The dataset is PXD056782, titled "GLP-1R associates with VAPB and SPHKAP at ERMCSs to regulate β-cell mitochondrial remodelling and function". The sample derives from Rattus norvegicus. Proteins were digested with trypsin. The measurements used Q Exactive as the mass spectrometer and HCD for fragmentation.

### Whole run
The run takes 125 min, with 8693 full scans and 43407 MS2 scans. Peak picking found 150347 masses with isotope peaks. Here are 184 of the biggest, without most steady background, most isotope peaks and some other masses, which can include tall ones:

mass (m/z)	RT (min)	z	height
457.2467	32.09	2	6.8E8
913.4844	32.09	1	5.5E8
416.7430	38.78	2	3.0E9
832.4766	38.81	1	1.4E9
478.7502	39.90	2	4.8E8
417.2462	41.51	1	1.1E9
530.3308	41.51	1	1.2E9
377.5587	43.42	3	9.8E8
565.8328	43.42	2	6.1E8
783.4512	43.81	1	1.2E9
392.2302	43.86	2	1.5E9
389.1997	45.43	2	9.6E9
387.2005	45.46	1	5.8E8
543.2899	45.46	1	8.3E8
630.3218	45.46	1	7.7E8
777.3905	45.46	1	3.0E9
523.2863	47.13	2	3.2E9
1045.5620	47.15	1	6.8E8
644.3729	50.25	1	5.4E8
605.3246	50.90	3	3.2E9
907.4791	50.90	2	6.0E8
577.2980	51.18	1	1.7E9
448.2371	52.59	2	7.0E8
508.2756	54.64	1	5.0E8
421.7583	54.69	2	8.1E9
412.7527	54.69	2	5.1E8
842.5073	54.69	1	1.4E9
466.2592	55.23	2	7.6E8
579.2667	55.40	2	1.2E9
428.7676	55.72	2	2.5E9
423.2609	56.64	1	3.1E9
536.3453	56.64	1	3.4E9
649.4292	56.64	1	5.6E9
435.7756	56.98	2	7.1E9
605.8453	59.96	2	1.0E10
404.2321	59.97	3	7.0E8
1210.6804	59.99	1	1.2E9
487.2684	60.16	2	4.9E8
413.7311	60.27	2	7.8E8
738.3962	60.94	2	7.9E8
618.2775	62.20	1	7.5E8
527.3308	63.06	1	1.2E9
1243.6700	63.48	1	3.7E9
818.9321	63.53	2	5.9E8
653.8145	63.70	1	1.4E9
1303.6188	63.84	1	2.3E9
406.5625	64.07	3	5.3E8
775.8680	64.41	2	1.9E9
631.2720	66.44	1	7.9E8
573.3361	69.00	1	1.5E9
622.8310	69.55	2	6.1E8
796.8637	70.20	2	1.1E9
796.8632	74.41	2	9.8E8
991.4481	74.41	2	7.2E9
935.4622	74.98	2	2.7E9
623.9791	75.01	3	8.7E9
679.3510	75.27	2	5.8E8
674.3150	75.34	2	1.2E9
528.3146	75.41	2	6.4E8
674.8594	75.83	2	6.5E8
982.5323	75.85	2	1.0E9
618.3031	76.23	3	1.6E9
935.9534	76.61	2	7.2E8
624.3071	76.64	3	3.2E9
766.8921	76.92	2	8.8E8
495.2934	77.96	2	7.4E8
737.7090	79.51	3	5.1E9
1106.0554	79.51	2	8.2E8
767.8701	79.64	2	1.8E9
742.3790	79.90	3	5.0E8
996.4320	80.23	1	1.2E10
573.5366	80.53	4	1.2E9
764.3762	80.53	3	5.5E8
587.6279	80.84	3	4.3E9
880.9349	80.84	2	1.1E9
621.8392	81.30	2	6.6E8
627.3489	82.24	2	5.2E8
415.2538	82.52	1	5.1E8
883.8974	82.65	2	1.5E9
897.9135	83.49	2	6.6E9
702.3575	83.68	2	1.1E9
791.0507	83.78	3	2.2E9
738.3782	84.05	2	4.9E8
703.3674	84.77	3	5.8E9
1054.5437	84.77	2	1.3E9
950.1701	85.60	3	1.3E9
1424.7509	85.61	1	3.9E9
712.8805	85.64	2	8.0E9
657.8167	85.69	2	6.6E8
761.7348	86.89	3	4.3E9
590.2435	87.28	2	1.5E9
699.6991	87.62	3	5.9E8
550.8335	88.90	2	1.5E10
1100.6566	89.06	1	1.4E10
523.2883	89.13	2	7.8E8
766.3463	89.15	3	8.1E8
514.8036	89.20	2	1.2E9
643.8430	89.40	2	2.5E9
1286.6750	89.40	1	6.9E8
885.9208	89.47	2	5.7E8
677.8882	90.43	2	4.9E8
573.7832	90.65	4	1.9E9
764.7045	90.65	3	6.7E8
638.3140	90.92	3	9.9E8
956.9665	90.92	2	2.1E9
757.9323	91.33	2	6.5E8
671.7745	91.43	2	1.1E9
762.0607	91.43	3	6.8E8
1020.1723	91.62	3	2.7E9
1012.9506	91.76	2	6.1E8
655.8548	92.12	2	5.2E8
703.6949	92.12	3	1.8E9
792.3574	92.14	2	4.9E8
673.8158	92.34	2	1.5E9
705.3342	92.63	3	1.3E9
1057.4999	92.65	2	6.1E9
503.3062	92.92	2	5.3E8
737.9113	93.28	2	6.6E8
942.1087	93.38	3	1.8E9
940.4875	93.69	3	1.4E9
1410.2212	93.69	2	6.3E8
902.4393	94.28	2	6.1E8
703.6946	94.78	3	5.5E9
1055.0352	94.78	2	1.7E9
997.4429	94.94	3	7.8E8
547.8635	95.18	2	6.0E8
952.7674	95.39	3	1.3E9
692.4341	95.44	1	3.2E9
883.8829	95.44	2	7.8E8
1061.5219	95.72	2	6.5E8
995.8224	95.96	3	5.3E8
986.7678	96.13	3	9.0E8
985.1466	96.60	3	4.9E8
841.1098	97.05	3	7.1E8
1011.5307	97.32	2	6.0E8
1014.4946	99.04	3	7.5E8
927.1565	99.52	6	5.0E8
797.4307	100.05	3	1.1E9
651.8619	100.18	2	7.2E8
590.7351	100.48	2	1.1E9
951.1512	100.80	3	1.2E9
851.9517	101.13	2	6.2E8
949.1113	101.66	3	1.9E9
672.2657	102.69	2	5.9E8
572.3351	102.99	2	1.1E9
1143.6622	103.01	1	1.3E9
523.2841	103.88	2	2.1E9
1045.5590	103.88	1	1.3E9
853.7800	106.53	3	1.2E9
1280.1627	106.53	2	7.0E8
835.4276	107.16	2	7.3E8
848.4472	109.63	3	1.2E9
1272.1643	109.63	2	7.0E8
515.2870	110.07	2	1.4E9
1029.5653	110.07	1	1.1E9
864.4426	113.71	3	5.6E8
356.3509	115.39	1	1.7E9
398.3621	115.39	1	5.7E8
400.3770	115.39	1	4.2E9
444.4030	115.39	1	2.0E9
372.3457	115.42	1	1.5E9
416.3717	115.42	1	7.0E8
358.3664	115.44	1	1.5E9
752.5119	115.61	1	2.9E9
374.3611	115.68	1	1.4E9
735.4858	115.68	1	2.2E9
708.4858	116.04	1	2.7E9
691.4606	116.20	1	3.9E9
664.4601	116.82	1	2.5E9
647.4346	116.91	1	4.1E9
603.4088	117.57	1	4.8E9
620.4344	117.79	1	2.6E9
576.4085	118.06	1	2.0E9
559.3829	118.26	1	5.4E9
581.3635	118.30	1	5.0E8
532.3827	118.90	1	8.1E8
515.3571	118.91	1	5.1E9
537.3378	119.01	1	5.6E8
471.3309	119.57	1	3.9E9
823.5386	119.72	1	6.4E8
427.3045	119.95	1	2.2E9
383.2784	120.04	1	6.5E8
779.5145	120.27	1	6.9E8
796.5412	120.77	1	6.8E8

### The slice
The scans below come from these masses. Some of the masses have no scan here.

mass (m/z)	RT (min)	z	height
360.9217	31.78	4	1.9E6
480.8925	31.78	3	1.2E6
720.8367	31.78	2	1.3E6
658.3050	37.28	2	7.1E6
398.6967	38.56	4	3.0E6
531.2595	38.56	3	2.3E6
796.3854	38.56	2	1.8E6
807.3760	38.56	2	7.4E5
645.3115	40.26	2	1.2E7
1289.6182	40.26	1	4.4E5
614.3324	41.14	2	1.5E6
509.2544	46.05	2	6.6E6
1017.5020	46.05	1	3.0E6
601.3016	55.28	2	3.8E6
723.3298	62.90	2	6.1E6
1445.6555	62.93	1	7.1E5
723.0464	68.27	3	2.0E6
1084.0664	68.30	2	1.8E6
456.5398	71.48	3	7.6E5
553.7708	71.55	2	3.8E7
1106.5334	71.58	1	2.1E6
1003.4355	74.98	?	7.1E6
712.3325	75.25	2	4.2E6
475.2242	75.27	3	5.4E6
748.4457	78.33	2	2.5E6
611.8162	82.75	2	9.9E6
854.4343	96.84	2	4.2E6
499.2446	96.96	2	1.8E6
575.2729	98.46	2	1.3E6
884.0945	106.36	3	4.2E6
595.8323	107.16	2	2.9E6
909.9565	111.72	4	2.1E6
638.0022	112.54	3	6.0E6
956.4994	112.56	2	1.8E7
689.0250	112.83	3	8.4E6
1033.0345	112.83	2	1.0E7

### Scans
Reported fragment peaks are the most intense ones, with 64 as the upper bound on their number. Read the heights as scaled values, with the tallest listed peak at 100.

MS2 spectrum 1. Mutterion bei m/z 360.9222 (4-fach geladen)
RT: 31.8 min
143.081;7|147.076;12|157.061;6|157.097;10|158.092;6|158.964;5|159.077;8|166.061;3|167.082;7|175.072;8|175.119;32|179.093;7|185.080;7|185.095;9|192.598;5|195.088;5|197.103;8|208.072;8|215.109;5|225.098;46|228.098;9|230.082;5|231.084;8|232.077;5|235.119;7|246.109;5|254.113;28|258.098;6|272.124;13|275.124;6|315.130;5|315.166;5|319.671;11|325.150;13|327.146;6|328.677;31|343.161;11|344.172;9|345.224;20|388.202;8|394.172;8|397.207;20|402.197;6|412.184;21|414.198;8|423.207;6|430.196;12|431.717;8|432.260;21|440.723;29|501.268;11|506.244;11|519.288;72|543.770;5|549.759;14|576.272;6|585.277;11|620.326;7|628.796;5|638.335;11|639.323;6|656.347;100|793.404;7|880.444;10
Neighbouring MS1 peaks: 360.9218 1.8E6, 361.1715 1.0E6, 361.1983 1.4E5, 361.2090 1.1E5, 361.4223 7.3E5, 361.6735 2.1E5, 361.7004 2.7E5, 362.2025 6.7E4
Proposed peptide: PSSASMSHHSSGLR
P(correct): 99%
Identified fragments:
175.119	y1+
345.224	y3+
432.260	y4+
519.288	y5+
656.347	y6+
328.677	y6++
793.404	y7+
397.207	y7++
880.444	y8+
440.723	y8++
506.244	y9++
549.759	y10++
585.277	y11++
628.796	y12++
185.095	b2+
272.124	b3+
343.161	b4+
430.196	b5+
158.092	y1-NH3+
638.335	y6-H2O+
639.323	y6-NH3+
319.671	y6-H2O++
388.202	y7-H2O++
431.717	y8-H2O++
576.272	y11-H2O++
167.082	b2-H2O+
254.113	b3-H2O+
325.150	b4-H2O+
412.184	b5-H2O+
157.097	a2+
315.166	a4+
402.197	a5+
147.076	SS-CO internal
157.061	SS-H2O internal
159.077	SA internal
175.072	SS internal
197.103	SH-CO internal
225.098	SH internal
228.098	SSA-H2O internal
246.109	SSA internal
275.124	HH internal

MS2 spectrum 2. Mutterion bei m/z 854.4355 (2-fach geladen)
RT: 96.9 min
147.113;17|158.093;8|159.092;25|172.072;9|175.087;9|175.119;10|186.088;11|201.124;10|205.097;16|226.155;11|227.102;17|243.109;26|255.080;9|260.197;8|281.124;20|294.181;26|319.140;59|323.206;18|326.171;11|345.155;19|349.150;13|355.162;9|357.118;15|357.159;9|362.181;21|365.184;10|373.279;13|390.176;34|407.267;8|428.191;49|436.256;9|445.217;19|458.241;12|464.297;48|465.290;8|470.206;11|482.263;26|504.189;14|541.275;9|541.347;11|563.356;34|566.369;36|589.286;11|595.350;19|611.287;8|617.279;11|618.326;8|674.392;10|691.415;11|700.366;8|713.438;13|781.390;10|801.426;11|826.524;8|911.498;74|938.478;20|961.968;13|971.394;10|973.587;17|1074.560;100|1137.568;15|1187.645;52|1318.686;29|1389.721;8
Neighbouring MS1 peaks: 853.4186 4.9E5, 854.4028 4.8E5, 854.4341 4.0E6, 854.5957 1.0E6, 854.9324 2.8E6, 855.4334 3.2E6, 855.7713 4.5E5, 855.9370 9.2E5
Proposed peptide: FGNAMLYGYQVGLFK
P(correct): 99%
Identified fragments:
147.113	y1+
294.181	y2+
407.267	y3+
563.356	y5+
691.415	y6+
911.498	y8+
1074.560	y9+
1187.645	y10+
1318.686	y11+
1389.721	y12+
205.097	b2+
319.140	b3+
390.176	b4+
674.392	y6-NH3+
504.189	b5-NH3+
617.279	b6-NH3+
362.181	a4+
158.093	NA-CO internal
172.072	GN internal
186.088	NA internal
243.109	GNA internal
349.150	GYQ internal

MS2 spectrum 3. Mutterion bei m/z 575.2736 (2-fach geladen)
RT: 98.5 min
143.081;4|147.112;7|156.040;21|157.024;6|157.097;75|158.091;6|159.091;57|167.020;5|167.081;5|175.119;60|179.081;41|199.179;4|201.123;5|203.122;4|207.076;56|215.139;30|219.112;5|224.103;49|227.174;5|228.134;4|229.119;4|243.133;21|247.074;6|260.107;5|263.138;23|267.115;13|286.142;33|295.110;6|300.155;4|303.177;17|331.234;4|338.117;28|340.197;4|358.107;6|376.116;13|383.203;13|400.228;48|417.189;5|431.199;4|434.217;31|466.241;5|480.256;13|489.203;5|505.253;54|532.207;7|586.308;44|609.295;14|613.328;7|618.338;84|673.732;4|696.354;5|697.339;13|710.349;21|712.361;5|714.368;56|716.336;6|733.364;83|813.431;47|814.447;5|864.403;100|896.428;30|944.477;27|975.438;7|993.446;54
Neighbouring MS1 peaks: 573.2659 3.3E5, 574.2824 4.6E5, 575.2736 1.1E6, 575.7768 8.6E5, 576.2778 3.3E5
Proposed peptide: (carb)-LEMDLAMQR
P(correct): 90%
Identified fragments:
175.119	y1+
303.177	y2+
434.217	y3+
505.253	y4+
618.338	y5+
733.364	y6+
864.403	y7+
993.446	y8+
157.097	b1+
286.142	b2+
532.207	b4+
158.091	y1-NH3+
417.189	y3-NH3+
201.123	DL-CO internal
229.119	DL internal
247.074	MD internal
260.107	MQ internal
300.155	DLA internal
358.107	EMD-H2O internal
376.116	EMD internal
489.203	EMDL internal

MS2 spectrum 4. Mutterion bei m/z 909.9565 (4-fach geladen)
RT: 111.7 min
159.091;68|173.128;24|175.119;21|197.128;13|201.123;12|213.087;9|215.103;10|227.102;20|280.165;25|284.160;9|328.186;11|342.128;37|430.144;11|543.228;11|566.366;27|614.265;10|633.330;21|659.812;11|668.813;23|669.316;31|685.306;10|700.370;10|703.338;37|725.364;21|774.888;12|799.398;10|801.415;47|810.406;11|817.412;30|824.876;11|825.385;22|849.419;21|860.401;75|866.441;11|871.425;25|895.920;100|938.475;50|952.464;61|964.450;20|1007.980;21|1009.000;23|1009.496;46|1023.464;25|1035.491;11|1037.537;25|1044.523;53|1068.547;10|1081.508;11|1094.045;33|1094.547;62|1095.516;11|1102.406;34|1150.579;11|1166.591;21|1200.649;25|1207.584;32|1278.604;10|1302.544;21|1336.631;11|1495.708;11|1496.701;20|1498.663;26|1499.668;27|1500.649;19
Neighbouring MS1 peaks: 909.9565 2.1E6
Proposed peptide: GWTAEGHQGGLLELVALLAAQDMVEAVREEEASR as its M+1 isotope
P(correct): 90%
Identified fragments:
175.119	y1+
703.338	y12++
824.876	y14++
860.401	y15++
895.920	y16++
952.464	y17++
1009.000	y18++
1044.523	y19++
1094.045	y20++
1150.579	y21++
1207.584	b12+
1336.631	b13+
668.813	b13++
725.364	b14++
774.888	b15++
810.406	b16++
659.812	b13-H2O++
801.415	b16-H2O++
159.091	Imm-W
669.316	b13++ 13C
1009.496	y18++ 13C
1094.547	y20++ 13C

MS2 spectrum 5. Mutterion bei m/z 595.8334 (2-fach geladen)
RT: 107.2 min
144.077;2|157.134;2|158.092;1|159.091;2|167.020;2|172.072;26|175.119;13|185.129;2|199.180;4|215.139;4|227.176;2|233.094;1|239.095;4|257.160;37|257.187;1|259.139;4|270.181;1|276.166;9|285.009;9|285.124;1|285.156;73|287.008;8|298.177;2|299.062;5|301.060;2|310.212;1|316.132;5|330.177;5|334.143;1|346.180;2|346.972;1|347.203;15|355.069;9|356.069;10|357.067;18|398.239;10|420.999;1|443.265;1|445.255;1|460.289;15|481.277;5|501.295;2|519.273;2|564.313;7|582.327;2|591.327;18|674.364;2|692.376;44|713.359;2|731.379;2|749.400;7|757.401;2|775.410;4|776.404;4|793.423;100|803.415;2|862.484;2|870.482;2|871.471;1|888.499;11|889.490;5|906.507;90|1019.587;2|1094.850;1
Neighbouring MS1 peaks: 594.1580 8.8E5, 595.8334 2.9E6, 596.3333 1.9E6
Proposed peptide: (carb)-GAILTTMLATR
P(correct): 90%
Identified fragments:
175.119	y1+
276.166	y2+
347.203	y3+
460.289	y4+
591.327	y5+
692.376	y6+
793.423	y7+
906.507	y8+
1019.587	y9+
172.072	b2+
285.156	b3+
398.239	b4+
731.379	b7+
158.092	y1-NH3+
259.139	y2-NH3+
330.177	y3-NH3+
443.265	y4-NH3+
674.364	y6-H2O+
775.410	y7-H2O+
776.404	y7-NH3+
888.499	y8-H2O+
501.295	y9-H2O++
481.277	b5-H2O+
582.327	b6-H2O+
713.359	b7-H2O+
144.077	a2+
257.160	a3+
157.134	AI-CO internal
185.129	AI internal
199.180	IL-CO internal
215.139	LT internal
227.176	IL internal
233.094	TM internal
316.132	TTM-H2O internal
334.143	TTM internal
346.180	TML internal

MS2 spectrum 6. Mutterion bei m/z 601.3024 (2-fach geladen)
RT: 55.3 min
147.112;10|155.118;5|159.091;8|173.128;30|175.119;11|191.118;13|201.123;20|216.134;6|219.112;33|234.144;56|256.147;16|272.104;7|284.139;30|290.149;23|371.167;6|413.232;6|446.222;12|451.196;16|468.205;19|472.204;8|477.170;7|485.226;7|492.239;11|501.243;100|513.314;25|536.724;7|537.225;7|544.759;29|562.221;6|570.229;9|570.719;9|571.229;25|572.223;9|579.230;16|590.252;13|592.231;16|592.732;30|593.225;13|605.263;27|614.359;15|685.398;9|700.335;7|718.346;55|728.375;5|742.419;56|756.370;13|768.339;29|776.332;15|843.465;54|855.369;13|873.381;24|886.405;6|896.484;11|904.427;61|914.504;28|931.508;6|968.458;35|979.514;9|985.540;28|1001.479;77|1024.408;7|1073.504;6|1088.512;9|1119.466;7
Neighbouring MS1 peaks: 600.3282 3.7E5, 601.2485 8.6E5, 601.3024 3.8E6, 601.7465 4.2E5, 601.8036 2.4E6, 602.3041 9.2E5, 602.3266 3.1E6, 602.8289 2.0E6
Proposed peptide: LSPWIHPDSK with a sodium ion in place of a proton (+21.982 Da) (unlocalised)
P(correct): 90%
Identified fragments:
147.112	y1+
234.144	y2+
468.205	y4+
605.263	y5+
718.346	y6+
904.427	y7+
1001.479	y8+
501.243	y8++
1088.512	y9+
544.759	y9++
201.123	b2+
968.458	b8+
216.134	y2-H2O+
700.335	y6-H2O+
492.239	y8-H2O++
173.128	a2+
284.139	PW internal
768.339	PWIHPD(na) internal
159.091	Imm-W

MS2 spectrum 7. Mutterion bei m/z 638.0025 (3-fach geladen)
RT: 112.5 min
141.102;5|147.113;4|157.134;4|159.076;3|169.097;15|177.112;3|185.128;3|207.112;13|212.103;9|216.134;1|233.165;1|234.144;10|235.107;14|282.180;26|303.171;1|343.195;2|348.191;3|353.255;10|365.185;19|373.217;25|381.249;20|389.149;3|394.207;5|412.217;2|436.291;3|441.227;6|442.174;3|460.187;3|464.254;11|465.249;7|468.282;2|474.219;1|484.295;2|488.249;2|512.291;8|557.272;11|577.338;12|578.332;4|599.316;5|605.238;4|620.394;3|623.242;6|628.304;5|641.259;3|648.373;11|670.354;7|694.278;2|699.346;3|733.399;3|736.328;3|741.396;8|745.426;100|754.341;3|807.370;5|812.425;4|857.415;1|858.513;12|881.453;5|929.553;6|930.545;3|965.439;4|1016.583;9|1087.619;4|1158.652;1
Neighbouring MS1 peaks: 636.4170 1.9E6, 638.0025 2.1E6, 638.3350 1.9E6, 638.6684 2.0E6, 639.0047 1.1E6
Proposed peptide: YAIC(diox)SALAASALPALVMSK
P(correct): 85%
Competing matches: another sequence or form - 15%
Identified fragments:
147.113	y1+
234.144	y2+
365.185	y3+
464.254	y4+
577.338	y5+
648.373	y6+
745.426	y7+
373.217	y7++
858.513	y8+
929.553	y9+
1016.583	y10+
1087.619	y11+
1158.652	y12+
235.107	b2+
348.191	b3+
641.259	b6+
754.341	b7+
216.134	y2-H2O+
736.328	b7-H2O+
807.370	b8-H2O+
965.439	b10-H2O+
207.112	a2+
141.102	PA-CO internal
157.134	AI-CO internal
159.076	SA internal
169.097	PA internal
185.128	AI internal
282.180	ALP internal
343.195	SALA internal
381.249	PALV internal
512.291	PALVM internal

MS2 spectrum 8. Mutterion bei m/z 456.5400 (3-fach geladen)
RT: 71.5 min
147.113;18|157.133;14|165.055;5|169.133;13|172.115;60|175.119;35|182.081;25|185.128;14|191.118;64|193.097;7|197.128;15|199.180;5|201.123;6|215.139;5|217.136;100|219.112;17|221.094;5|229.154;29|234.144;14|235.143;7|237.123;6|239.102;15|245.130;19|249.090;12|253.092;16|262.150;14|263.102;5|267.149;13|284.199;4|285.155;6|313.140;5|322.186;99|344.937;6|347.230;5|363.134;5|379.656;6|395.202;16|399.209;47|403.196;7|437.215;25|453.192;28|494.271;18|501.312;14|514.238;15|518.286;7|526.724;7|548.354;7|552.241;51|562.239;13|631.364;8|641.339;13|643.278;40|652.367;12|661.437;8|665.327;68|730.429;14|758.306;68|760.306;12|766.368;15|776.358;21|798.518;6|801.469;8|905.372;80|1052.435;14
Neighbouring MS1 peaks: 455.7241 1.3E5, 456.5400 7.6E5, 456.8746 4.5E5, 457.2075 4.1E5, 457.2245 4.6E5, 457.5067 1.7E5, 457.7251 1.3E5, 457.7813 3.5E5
Proposed peptide: MIAFFDEDHSR
P(correct): 99%
Identified fragments:
175.119	y1+
262.150	y2+
399.209	y3+
514.238	y4+
643.278	y5+
758.306	y6+
379.656	y6++
905.372	y7+
453.192	y7++
1052.435	y8+
526.724	y8++
562.239	y9++
245.130	b2+
313.140	y5-H2O++
217.136	a2+

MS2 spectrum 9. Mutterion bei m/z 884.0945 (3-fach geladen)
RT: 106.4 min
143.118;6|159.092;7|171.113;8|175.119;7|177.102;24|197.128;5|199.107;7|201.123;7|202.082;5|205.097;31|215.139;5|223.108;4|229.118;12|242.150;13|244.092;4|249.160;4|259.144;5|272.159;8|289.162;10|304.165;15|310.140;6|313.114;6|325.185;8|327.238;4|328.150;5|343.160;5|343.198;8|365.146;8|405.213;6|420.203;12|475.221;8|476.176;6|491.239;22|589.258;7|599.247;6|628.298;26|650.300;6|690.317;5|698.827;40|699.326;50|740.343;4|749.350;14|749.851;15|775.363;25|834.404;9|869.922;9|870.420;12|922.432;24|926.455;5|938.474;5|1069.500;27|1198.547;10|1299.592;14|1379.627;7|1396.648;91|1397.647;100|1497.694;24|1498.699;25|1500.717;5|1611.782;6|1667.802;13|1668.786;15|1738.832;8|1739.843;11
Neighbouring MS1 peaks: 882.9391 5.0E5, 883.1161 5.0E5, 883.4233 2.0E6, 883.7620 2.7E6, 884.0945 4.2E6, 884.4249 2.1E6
Proposed peptide: unassigned

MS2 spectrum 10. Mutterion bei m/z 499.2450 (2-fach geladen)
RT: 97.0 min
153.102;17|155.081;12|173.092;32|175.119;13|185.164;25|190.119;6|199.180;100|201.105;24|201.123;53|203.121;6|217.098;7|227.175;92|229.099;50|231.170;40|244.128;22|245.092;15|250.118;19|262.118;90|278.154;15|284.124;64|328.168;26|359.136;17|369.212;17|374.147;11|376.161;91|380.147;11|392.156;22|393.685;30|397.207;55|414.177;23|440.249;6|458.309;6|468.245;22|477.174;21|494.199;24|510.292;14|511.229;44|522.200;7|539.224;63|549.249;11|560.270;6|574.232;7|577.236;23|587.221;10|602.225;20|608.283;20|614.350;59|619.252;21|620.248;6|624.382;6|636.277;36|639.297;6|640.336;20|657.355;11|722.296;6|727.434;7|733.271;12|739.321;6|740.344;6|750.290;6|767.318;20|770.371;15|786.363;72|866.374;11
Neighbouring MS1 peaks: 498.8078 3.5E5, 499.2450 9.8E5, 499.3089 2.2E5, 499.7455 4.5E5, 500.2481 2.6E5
Proposed peptide: FNNYPMVL
P(correct): 99%
Identified fragments:
231.170	y2+
262.118	b2+
376.161	b3+
539.224	b4+
636.277	b5+
767.318	b6+
245.092	b2-NH3+
359.136	b3-NH3+
522.200	b4-NH3+
619.252	b5-NH3+
750.290	b6-NH3+
511.229	a4+
608.283	a5+
739.321	a6+
328.168	PMV internal
392.156	NNY internal

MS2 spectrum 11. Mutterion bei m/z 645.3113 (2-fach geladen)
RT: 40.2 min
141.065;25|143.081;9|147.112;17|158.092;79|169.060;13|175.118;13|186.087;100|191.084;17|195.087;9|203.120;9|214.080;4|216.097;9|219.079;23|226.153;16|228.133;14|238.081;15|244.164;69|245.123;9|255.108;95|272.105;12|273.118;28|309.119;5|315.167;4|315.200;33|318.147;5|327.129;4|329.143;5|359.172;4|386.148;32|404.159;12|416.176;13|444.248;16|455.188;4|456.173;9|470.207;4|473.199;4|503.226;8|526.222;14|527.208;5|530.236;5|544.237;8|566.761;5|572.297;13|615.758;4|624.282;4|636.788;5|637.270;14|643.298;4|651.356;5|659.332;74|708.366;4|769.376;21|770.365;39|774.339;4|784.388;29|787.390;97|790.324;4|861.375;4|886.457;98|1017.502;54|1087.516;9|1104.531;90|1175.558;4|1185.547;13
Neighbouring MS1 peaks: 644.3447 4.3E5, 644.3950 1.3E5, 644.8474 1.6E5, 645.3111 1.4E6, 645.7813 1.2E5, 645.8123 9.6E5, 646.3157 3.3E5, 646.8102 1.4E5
Proposed peptide: NASMVQSQEAPK
P(correct): 99%
Identified fragments:
147.112	y1+
244.164	y2+
315.200	y3+
444.248	y4+
572.297	y5+
659.332	y6+
787.390	y7+
886.457	y8+
1017.502	y9+
1104.531	y10+
1175.558	y11+
186.087	b2+
273.118	b3+
404.159	b4+
503.226	b5+
226.153	y2-H2O+
769.376	y7-H2O+
770.365	y7-NH3+
169.060	b2-NH3+
255.108	b3-H2O+
386.148	b4-H2O+
158.092	a2+
245.123	a3+
191.084	SM-CO internal
216.097	QS internal
219.079	SM internal
228.133	VQ internal
315.167	VQS internal
318.147	SMV internal
329.143	QEA internal
359.172	MVQ internal
416.176	SQEA internal
473.199	QSQE internal

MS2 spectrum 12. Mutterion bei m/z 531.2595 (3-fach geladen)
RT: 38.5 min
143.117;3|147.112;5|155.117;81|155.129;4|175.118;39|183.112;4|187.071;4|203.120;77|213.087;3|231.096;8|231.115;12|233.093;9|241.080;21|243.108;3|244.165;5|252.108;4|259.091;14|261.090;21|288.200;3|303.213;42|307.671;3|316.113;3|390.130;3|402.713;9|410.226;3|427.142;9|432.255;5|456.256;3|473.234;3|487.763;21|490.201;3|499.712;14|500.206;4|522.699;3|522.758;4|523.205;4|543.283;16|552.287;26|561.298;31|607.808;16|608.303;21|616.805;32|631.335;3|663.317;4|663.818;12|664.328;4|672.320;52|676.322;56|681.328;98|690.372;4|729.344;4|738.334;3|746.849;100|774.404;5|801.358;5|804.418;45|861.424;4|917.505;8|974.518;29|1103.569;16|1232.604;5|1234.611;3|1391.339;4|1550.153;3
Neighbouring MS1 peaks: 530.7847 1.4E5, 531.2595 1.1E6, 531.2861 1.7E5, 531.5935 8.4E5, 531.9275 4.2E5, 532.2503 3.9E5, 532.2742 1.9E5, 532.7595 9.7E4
Proposed peptide: VMEEEGLKDEEKR
P(correct): 99%
Identified fragments:
175.118	y1+
303.213	y2+
432.255	y3+
561.298	y4+
676.322	y5+
804.418	y6+
402.713	y6++
917.505	y7+
974.518	y8+
487.763	y8++
1103.569	y9+
552.287	y9++
1232.604	y10+
616.805	y10++
681.328	y11++
746.849	y12++
231.115	b2+
543.283	y4-H2O+
607.808	y10-H2O++
672.320	y11-H2O++
738.334	y12-NH3++
203.120	a2+
187.071	EG internal
231.096	EE-CO internal
233.093	ME-CO internal
241.080	EE-H2O internal
259.091	EE internal
261.090	ME internal
316.113	EEG internal
390.130	MEE internal

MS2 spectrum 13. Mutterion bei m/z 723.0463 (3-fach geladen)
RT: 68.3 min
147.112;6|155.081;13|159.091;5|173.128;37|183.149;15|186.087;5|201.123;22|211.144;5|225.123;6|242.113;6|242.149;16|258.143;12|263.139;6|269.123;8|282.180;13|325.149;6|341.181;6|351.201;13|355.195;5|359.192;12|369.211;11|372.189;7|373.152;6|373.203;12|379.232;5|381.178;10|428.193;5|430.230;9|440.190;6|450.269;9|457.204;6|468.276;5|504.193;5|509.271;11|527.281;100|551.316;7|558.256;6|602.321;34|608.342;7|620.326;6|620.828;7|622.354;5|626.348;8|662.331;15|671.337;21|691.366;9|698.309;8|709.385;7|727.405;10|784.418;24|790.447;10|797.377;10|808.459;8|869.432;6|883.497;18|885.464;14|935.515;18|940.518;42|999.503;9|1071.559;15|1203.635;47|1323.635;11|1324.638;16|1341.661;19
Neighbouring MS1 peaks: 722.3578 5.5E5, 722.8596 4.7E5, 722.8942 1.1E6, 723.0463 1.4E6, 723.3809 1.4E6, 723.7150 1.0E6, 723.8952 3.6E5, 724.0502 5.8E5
Proposed peptide: TVGTPIASVPGSTNTGTVPGPEK
P(correct): 99%
Identified fragments:
147.112	y1+
373.203	y3+
430.230	y4+
527.281	y5+
626.348	y6+
784.418	y8+
885.464	y9+
999.503	y10+
1341.661	y14+
671.337	y14++
201.123	b2+
258.143	b3+
359.192	b4+
727.405	b8+
355.195	y3-H2O+
509.271	y5-H2O+
608.342	y6-H2O+
1324.638	y14-NH3+
662.331	y14-H2O++
341.181	b4-H2O+
551.316	b6-H2O+
622.354	b7-H2O+
709.385	b8-H2O+
808.459	b9-H2O+
173.128	a2+
155.081	PG internal
183.149	PI-CO internal
211.144	PI internal
242.113	PGS internal
282.180	PIA internal
351.201	VPGP internal
369.211	GTPI internal
381.178	PGPE internal
457.204	PGSTN internal

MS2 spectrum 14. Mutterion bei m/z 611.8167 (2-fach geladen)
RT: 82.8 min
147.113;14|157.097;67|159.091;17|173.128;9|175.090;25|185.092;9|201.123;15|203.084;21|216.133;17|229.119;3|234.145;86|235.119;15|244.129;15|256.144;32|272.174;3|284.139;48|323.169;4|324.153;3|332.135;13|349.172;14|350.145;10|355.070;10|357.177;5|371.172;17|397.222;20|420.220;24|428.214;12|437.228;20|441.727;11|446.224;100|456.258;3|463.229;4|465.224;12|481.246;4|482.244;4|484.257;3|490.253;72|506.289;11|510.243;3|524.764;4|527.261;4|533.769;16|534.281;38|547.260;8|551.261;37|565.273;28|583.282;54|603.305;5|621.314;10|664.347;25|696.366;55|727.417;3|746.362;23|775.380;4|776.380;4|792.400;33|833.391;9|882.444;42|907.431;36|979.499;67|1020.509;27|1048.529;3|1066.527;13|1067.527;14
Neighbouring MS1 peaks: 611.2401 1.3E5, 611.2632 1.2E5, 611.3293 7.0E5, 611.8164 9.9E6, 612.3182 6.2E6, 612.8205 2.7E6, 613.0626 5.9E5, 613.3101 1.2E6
Proposed peptide: (carb)-LSPWIHPDSK
P(correct): 90%
Identified fragments:
147.113	y1+
234.145	y2+
349.172	y3+
446.224	y4+
583.282	y5+
696.366	y6+
882.444	y7+
441.727	y7++
979.499	y8+
490.253	y8++
1066.527	y9+
533.769	y9++
157.097	b1+
244.129	b2+
527.261	b4+
428.214	y4-H2O+
565.273	y5-H2O+
481.246	y8-H2O++
1048.529	y9-H2O+
524.764	y9-H2O++
323.169	b3-H2O+
216.133	a2+
603.305	prec-NH3++
185.092	SP internal
235.119	HP internal
256.144	PW-CO internal
284.139	PW internal
350.145	HPD internal
371.172	SPW internal
397.222	PWI internal
437.228	WIH internal
463.229	IHPD internal
484.257	SPWI internal
534.281	PWIH internal
746.362	PWIHPD internal
159.091	Imm-W
1067.527	y9+ 13C

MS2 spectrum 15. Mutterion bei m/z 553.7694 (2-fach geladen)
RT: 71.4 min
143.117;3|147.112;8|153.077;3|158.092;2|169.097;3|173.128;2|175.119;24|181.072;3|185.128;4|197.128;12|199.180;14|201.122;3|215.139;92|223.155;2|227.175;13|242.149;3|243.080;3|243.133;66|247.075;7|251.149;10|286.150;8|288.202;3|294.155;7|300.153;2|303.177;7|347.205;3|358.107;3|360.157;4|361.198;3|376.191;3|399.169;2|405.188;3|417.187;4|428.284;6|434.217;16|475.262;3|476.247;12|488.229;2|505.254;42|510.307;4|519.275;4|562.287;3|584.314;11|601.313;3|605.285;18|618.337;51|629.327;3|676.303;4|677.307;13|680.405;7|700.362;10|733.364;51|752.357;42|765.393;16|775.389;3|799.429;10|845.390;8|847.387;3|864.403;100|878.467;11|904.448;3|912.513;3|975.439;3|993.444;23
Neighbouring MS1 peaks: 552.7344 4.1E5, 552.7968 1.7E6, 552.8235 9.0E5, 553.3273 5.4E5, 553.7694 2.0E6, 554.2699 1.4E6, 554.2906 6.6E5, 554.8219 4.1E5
Compared with scan 3, this peptide measures about 43.01 Da lighter. Shared peaks include that scan's y1+, y2+, y3+, y4+, y5+, y6+, y7+ and y8+. Shifted by that mass: scan 3's b2+ to 243.133.
Proposed peptide: LEMDLAMQR
P(correct): 99%
Identified fragments:
175.119	y1+
303.177	y2+
434.217	y3+
505.254	y4+
618.337	y5+
733.364	y6+
864.403	y7+
993.444	y8+
243.133	b2+
158.092	y1-NH3+
286.150	y2-NH3+
417.187	y3-NH3+
488.229	y4-NH3+
601.313	y5-NH3+
975.439	y8-H2O+
215.139	a2+
185.128	LA internal
247.075	MD internal
300.153	DLA internal
360.157	MDL internal

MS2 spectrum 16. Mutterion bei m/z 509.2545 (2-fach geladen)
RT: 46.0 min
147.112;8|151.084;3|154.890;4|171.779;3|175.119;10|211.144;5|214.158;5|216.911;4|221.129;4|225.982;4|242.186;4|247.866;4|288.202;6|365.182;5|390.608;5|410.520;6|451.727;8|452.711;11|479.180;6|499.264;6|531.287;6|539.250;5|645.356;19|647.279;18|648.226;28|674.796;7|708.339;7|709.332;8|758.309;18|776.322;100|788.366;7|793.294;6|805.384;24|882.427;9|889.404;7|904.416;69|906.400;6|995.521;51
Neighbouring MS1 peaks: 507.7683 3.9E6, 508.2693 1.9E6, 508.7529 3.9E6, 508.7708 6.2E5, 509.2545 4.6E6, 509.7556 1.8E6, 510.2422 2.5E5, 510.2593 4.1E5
Proposed peptide: IKEWYEK, carrying a sodium ion in place of a proton (+21.982 Da) at an undetermined site
P(correct): 90%
Identified fragments:
147.112	y1+
647.279	y4+
776.322	y5+
904.416	y6+
452.711	y6++
242.186	b2+
758.309	y5-H2O+

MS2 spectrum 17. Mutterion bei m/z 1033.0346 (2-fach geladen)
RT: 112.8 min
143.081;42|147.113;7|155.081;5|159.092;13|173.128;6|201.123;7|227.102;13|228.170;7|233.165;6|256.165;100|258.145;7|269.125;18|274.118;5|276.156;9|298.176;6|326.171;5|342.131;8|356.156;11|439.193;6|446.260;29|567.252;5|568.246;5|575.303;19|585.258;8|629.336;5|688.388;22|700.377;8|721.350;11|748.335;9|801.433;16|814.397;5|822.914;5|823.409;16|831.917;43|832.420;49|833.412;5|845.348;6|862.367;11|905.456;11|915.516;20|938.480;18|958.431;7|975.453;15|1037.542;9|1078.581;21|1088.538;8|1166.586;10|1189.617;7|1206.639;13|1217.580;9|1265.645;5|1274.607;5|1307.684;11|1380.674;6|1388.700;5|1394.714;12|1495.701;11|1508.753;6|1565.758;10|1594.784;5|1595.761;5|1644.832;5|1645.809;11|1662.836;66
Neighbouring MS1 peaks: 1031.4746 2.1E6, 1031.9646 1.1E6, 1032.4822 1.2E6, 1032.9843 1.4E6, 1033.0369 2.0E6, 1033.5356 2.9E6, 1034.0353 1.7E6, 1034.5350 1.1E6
Proposed peptide: (carb)-VLFPGNSTQYNILEGLEK
P(correct): 85%
Competing matches: another sequence or form - 15%
Identified fragments:
147.113	y1+
276.156	y2+
446.260	y4+
575.303	y5+
688.388	y6+
915.516	y8+
1078.581	y9+
1206.639	y10+
1307.684	y11+
1394.714	y12+
1508.753	y13+
1565.758	y14+
1662.836	y15+
831.917	y15++
905.456	y16++
143.081	b1+
256.165	b2+
258.145	y2-H2O+
1189.617	y10-NH3+
1644.832	y15-H2O+
1645.809	y15-NH3+
822.914	y15-H2O++
823.409	y15-NH3++
228.170	a2+
155.081	PG internal
269.125	PGN internal
356.156	PGNS internal
585.258	PGNSTQ internal
832.420	y15++ 13C

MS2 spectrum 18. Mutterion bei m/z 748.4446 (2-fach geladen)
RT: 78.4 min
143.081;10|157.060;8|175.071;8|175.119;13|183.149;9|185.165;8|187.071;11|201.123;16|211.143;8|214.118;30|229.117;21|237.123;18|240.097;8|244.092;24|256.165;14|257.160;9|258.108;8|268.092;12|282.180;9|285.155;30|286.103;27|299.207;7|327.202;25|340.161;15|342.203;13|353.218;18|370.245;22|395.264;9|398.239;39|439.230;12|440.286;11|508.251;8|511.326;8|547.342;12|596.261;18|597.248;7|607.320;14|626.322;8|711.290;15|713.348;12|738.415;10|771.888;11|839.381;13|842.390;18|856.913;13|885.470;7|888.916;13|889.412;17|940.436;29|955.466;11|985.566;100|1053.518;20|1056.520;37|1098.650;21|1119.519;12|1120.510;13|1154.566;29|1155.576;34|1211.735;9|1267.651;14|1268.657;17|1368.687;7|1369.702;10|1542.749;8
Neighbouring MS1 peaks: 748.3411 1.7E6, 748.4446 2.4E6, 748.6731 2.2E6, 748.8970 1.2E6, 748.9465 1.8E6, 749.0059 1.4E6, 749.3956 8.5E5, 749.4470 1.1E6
Proposed peptide: AAAALLPNQVSVITK
P(correct): 90%
Identified fragments:
547.342	y5+
985.566	y9+
1098.650	y10+
1211.735	y11+
143.081	b2+
214.118	b3+
285.155	b4+
398.239	b5+
511.326	b6+
257.160	a4+
370.245	a5+
256.165	AAL internal
327.202	AAAL internal
340.161	PNQ internal
395.264	ALLP internal
439.230	PNQV internal

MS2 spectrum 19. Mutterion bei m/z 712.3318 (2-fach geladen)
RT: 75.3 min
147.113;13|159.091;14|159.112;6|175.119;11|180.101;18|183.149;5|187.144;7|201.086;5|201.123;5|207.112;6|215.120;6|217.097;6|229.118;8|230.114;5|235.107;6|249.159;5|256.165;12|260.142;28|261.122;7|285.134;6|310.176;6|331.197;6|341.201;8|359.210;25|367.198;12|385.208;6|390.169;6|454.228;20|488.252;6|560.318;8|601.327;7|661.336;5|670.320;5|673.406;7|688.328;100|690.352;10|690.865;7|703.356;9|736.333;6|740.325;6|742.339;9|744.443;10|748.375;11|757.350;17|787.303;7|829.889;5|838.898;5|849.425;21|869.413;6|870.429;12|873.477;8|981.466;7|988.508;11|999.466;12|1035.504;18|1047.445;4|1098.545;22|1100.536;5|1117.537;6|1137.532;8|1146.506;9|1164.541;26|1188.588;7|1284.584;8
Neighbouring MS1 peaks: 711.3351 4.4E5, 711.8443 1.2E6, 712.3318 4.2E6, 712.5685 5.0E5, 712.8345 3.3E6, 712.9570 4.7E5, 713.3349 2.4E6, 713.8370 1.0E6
Proposed peptide: MKVELC(diox)SFSGYK
P(correct): 90%
Identified fragments:
147.113	y1+
310.176	y2+
367.198	y3+
454.228	y4+
688.328	y6+
260.142	b2+
359.210	b3+
488.252	b4+
736.333	b6+
670.320	y6-H2O+
1047.445	y9-H2O+
1146.506	y10-H2O+
341.201	b3-H2O+

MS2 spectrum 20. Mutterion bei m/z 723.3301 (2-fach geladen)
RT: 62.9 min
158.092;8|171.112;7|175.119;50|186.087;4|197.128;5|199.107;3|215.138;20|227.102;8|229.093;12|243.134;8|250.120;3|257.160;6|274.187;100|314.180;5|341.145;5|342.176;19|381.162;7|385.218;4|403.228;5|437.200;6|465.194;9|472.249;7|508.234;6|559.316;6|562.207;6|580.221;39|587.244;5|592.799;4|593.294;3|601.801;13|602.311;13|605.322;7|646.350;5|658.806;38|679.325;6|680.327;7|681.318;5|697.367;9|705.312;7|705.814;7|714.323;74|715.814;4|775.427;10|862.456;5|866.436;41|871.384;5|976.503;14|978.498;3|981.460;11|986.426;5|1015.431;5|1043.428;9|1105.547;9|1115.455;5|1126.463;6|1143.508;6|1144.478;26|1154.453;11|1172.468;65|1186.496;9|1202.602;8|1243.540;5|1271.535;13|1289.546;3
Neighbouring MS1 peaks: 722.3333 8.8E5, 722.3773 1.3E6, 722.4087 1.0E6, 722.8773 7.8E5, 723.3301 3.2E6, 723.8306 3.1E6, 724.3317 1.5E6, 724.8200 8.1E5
Proposed peptide: ELAEDGYSGVEVR, carrying a sodium ion in place of a proton (+21.982 Da) at an undetermined site
P(correct): 90%
Identified fragments:
175.119	y1+
274.187	y2+
403.228	y3+
559.316	y5+
646.350	y6+
866.436	y8+
981.460	y9+
658.806	y12++
243.134	b2+
465.194	b4+
580.221	b5+
1043.428	b10+
1172.468	b11+
1271.535	b12+
158.092	y1-NH3+
257.160	y2-NH3+
385.218	y3-H2O+
1115.455	y10-NH3+
1186.496	y11-NH3+
562.207	b5-H2O+
1154.453	b11-H2O+
215.138	a2+
437.200	a4+
1015.431	a10+
1144.478	a11+
1243.540	a12+
714.323	prec-H2O++

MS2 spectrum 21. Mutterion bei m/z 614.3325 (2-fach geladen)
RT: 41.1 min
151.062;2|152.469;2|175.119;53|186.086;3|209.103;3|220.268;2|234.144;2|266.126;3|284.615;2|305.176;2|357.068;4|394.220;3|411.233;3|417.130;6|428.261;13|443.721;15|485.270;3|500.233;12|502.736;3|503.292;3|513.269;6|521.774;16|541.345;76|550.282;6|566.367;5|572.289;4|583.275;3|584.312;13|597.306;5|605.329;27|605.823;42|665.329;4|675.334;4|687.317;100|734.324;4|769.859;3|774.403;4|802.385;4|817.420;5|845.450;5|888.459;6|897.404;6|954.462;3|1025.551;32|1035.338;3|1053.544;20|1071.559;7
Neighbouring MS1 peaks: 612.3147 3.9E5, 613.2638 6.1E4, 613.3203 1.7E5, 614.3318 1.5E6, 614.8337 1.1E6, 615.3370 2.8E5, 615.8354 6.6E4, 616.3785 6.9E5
Proposed peptide: KGHAVGDIPGVR and a sodium ion in place of a proton (+21.982 Da), position not fixed by the fragments
P(correct): 90%
Identified fragments:
175.119	y1+
428.261	y4+
541.345	y5+
521.774	y10++
550.282	y11++
394.220	b4+
687.317	b7+
1053.544	b11+
411.233	y4-NH3+
817.420	y8-NH3+
888.459	y9-NH3+
1025.551	a11+
605.329	prec-H2O++
605.823	prec-NH3++
209.103	HA internal
266.126	GHA internal

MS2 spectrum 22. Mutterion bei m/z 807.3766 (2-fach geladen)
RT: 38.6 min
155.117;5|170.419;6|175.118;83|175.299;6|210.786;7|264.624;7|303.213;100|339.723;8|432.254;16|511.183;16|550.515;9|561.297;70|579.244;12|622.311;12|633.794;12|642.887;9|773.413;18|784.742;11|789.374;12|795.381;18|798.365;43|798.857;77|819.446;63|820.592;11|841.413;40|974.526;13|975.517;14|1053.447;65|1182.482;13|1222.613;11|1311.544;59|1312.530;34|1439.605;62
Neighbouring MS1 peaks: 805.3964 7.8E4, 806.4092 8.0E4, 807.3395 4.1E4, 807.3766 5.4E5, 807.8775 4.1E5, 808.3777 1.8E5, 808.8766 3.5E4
Against scan 12, this peptide measures about 21.98 Da heavier. The peaks in common include that scan's y1+, y2+, y3+, y4+ and y8+.
Proposed peptide: VMEEEGLKDEEKR with a sodium ion in place of a proton (+21.982 Da) (unlocalised)
P(correct): 90%
Identified fragments:
175.118	y1+
303.213	y2+
432.254	y3+
561.297	y4+
974.526	y8+
511.183	b4+
1053.447	b9+
1182.482	b10+
1311.544	b11+
1439.605	b12+
798.365	prec-H2O++
798.857	prec-NH3++

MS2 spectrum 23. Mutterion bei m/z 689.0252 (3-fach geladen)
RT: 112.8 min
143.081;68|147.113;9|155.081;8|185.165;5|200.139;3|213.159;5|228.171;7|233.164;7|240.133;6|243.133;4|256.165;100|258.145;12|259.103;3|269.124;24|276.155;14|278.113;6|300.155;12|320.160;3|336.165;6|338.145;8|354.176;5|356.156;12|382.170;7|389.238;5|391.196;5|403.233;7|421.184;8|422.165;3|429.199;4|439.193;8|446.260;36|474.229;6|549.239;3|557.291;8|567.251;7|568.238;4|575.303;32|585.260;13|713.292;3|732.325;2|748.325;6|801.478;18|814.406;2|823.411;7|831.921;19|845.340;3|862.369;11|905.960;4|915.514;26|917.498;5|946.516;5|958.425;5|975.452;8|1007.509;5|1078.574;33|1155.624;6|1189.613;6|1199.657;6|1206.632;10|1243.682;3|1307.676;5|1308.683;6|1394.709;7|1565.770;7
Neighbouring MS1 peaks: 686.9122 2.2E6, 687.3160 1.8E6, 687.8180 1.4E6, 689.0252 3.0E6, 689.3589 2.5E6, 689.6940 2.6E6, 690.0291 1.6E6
The same neutral mass as scan 17, in a different charge state and at about the same time. Recurring here: scan 17's y5+, y8+, y9+, y10+, y11+, y12+, y14+ and y15++.
Proposed peptide: (carb)-VLFPGNSTQYNILEGLEK
P(correct): 85%
Competing matches: another sequence or form - 15%
Identified fragments:
147.113	y1+
276.155	y2+
389.238	y3+
446.260	y4+
575.303	y5+
801.478	y7+
915.514	y8+
1078.574	y9+
1206.632	y10+
1307.676	y11+
1394.709	y12+
1565.770	y14+
831.921	y15++
143.081	b1+
256.165	b2+
403.233	b3+
258.145	y2-H2O+
557.291	y5-H2O+
1189.613	y10-NH3+
823.411	y15-NH3++
228.171	a2+
155.081	PG internal
243.133	LE internal
259.103	GNS internal
269.124	PGN internal
278.113	YN internal
300.155	LEG internal
356.156	PGNS internal
391.196	YNI internal
429.199	EGLE internal
585.260	PGNSTQ internal
1308.683	y11+ 13C

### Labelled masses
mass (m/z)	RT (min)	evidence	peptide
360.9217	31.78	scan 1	PSSASMSHHSSGLR
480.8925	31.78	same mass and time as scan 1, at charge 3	PSSASMSHHSSGLR
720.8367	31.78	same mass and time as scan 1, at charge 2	PSSASMSHHSSGLR
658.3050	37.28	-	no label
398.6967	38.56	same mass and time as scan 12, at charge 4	VMEEEGLKDEEKR
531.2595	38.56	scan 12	VMEEEGLKDEEKR
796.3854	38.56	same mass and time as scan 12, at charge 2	VMEEEGLKDEEKR
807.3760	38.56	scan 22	VMEEEGLKDEEKR with a sodium ion in place of a proton (+21.982 Da); the site is not settled
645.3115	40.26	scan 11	NASMVQSQEAPK
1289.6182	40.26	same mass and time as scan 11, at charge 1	NASMVQSQEAPK
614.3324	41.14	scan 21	KGHAVGDIPGVR plus a sodium ion in place of a proton (+21.982 Da), site not determined
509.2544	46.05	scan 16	IKEWYEK with a sodium ion in place of a proton (+21.982 Da) (unlocalised)
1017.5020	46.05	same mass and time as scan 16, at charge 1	IKEWYEK with a sodium ion in place of a proton (+21.982 Da) (unlocalised)
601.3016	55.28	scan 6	LSPWIHPDSK plus a sodium ion in place of a proton (+21.982 Da), site not determined
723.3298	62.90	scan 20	ELAEDGYSGVEVR with a sodium ion in place of a proton (+21.982 Da) (unlocalised)
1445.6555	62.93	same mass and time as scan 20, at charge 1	ELAEDGYSGVEVR and a sodium ion in place of a proton (+21.982 Da), position not fixed by the fragments
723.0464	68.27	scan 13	TVGTPIASVPGSTNTGTVPGPEK
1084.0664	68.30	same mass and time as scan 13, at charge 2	TVGTPIASVPGSTNTGTVPGPEK
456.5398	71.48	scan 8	MIAFFDEDHSR
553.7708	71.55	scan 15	LEMDLAMQR
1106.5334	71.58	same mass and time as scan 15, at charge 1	LEMDLAMQR
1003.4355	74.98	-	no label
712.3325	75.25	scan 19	MKVELC(diox)SFSGYK
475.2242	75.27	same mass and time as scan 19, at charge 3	MKVELC(diox)SFSGYK
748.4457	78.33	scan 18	AAAALLPNQVSVITK
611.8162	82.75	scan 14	(carb)-LSPWIHPDSK
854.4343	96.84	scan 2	FGNAMLYGYQVGLFK
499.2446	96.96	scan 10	FNNYPMVL
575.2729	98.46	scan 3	(carb)-LEMDLAMQR
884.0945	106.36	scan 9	no label
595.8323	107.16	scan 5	(carb)-GAILTTMLATR
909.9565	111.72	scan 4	GWTAEGHQGGLLELVALLAAQDMVEAVREEEASR as its M+1 isotope
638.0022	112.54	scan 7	YAIC(diox)SALAASALPALVMSK
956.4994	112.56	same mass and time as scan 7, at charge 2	YAIC(diox)SALAASALPALVMSK
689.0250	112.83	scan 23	(carb)-VLFPGNSTQYNILEGLEK
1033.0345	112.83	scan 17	(carb)-VLFPGNSTQYNILEGLEK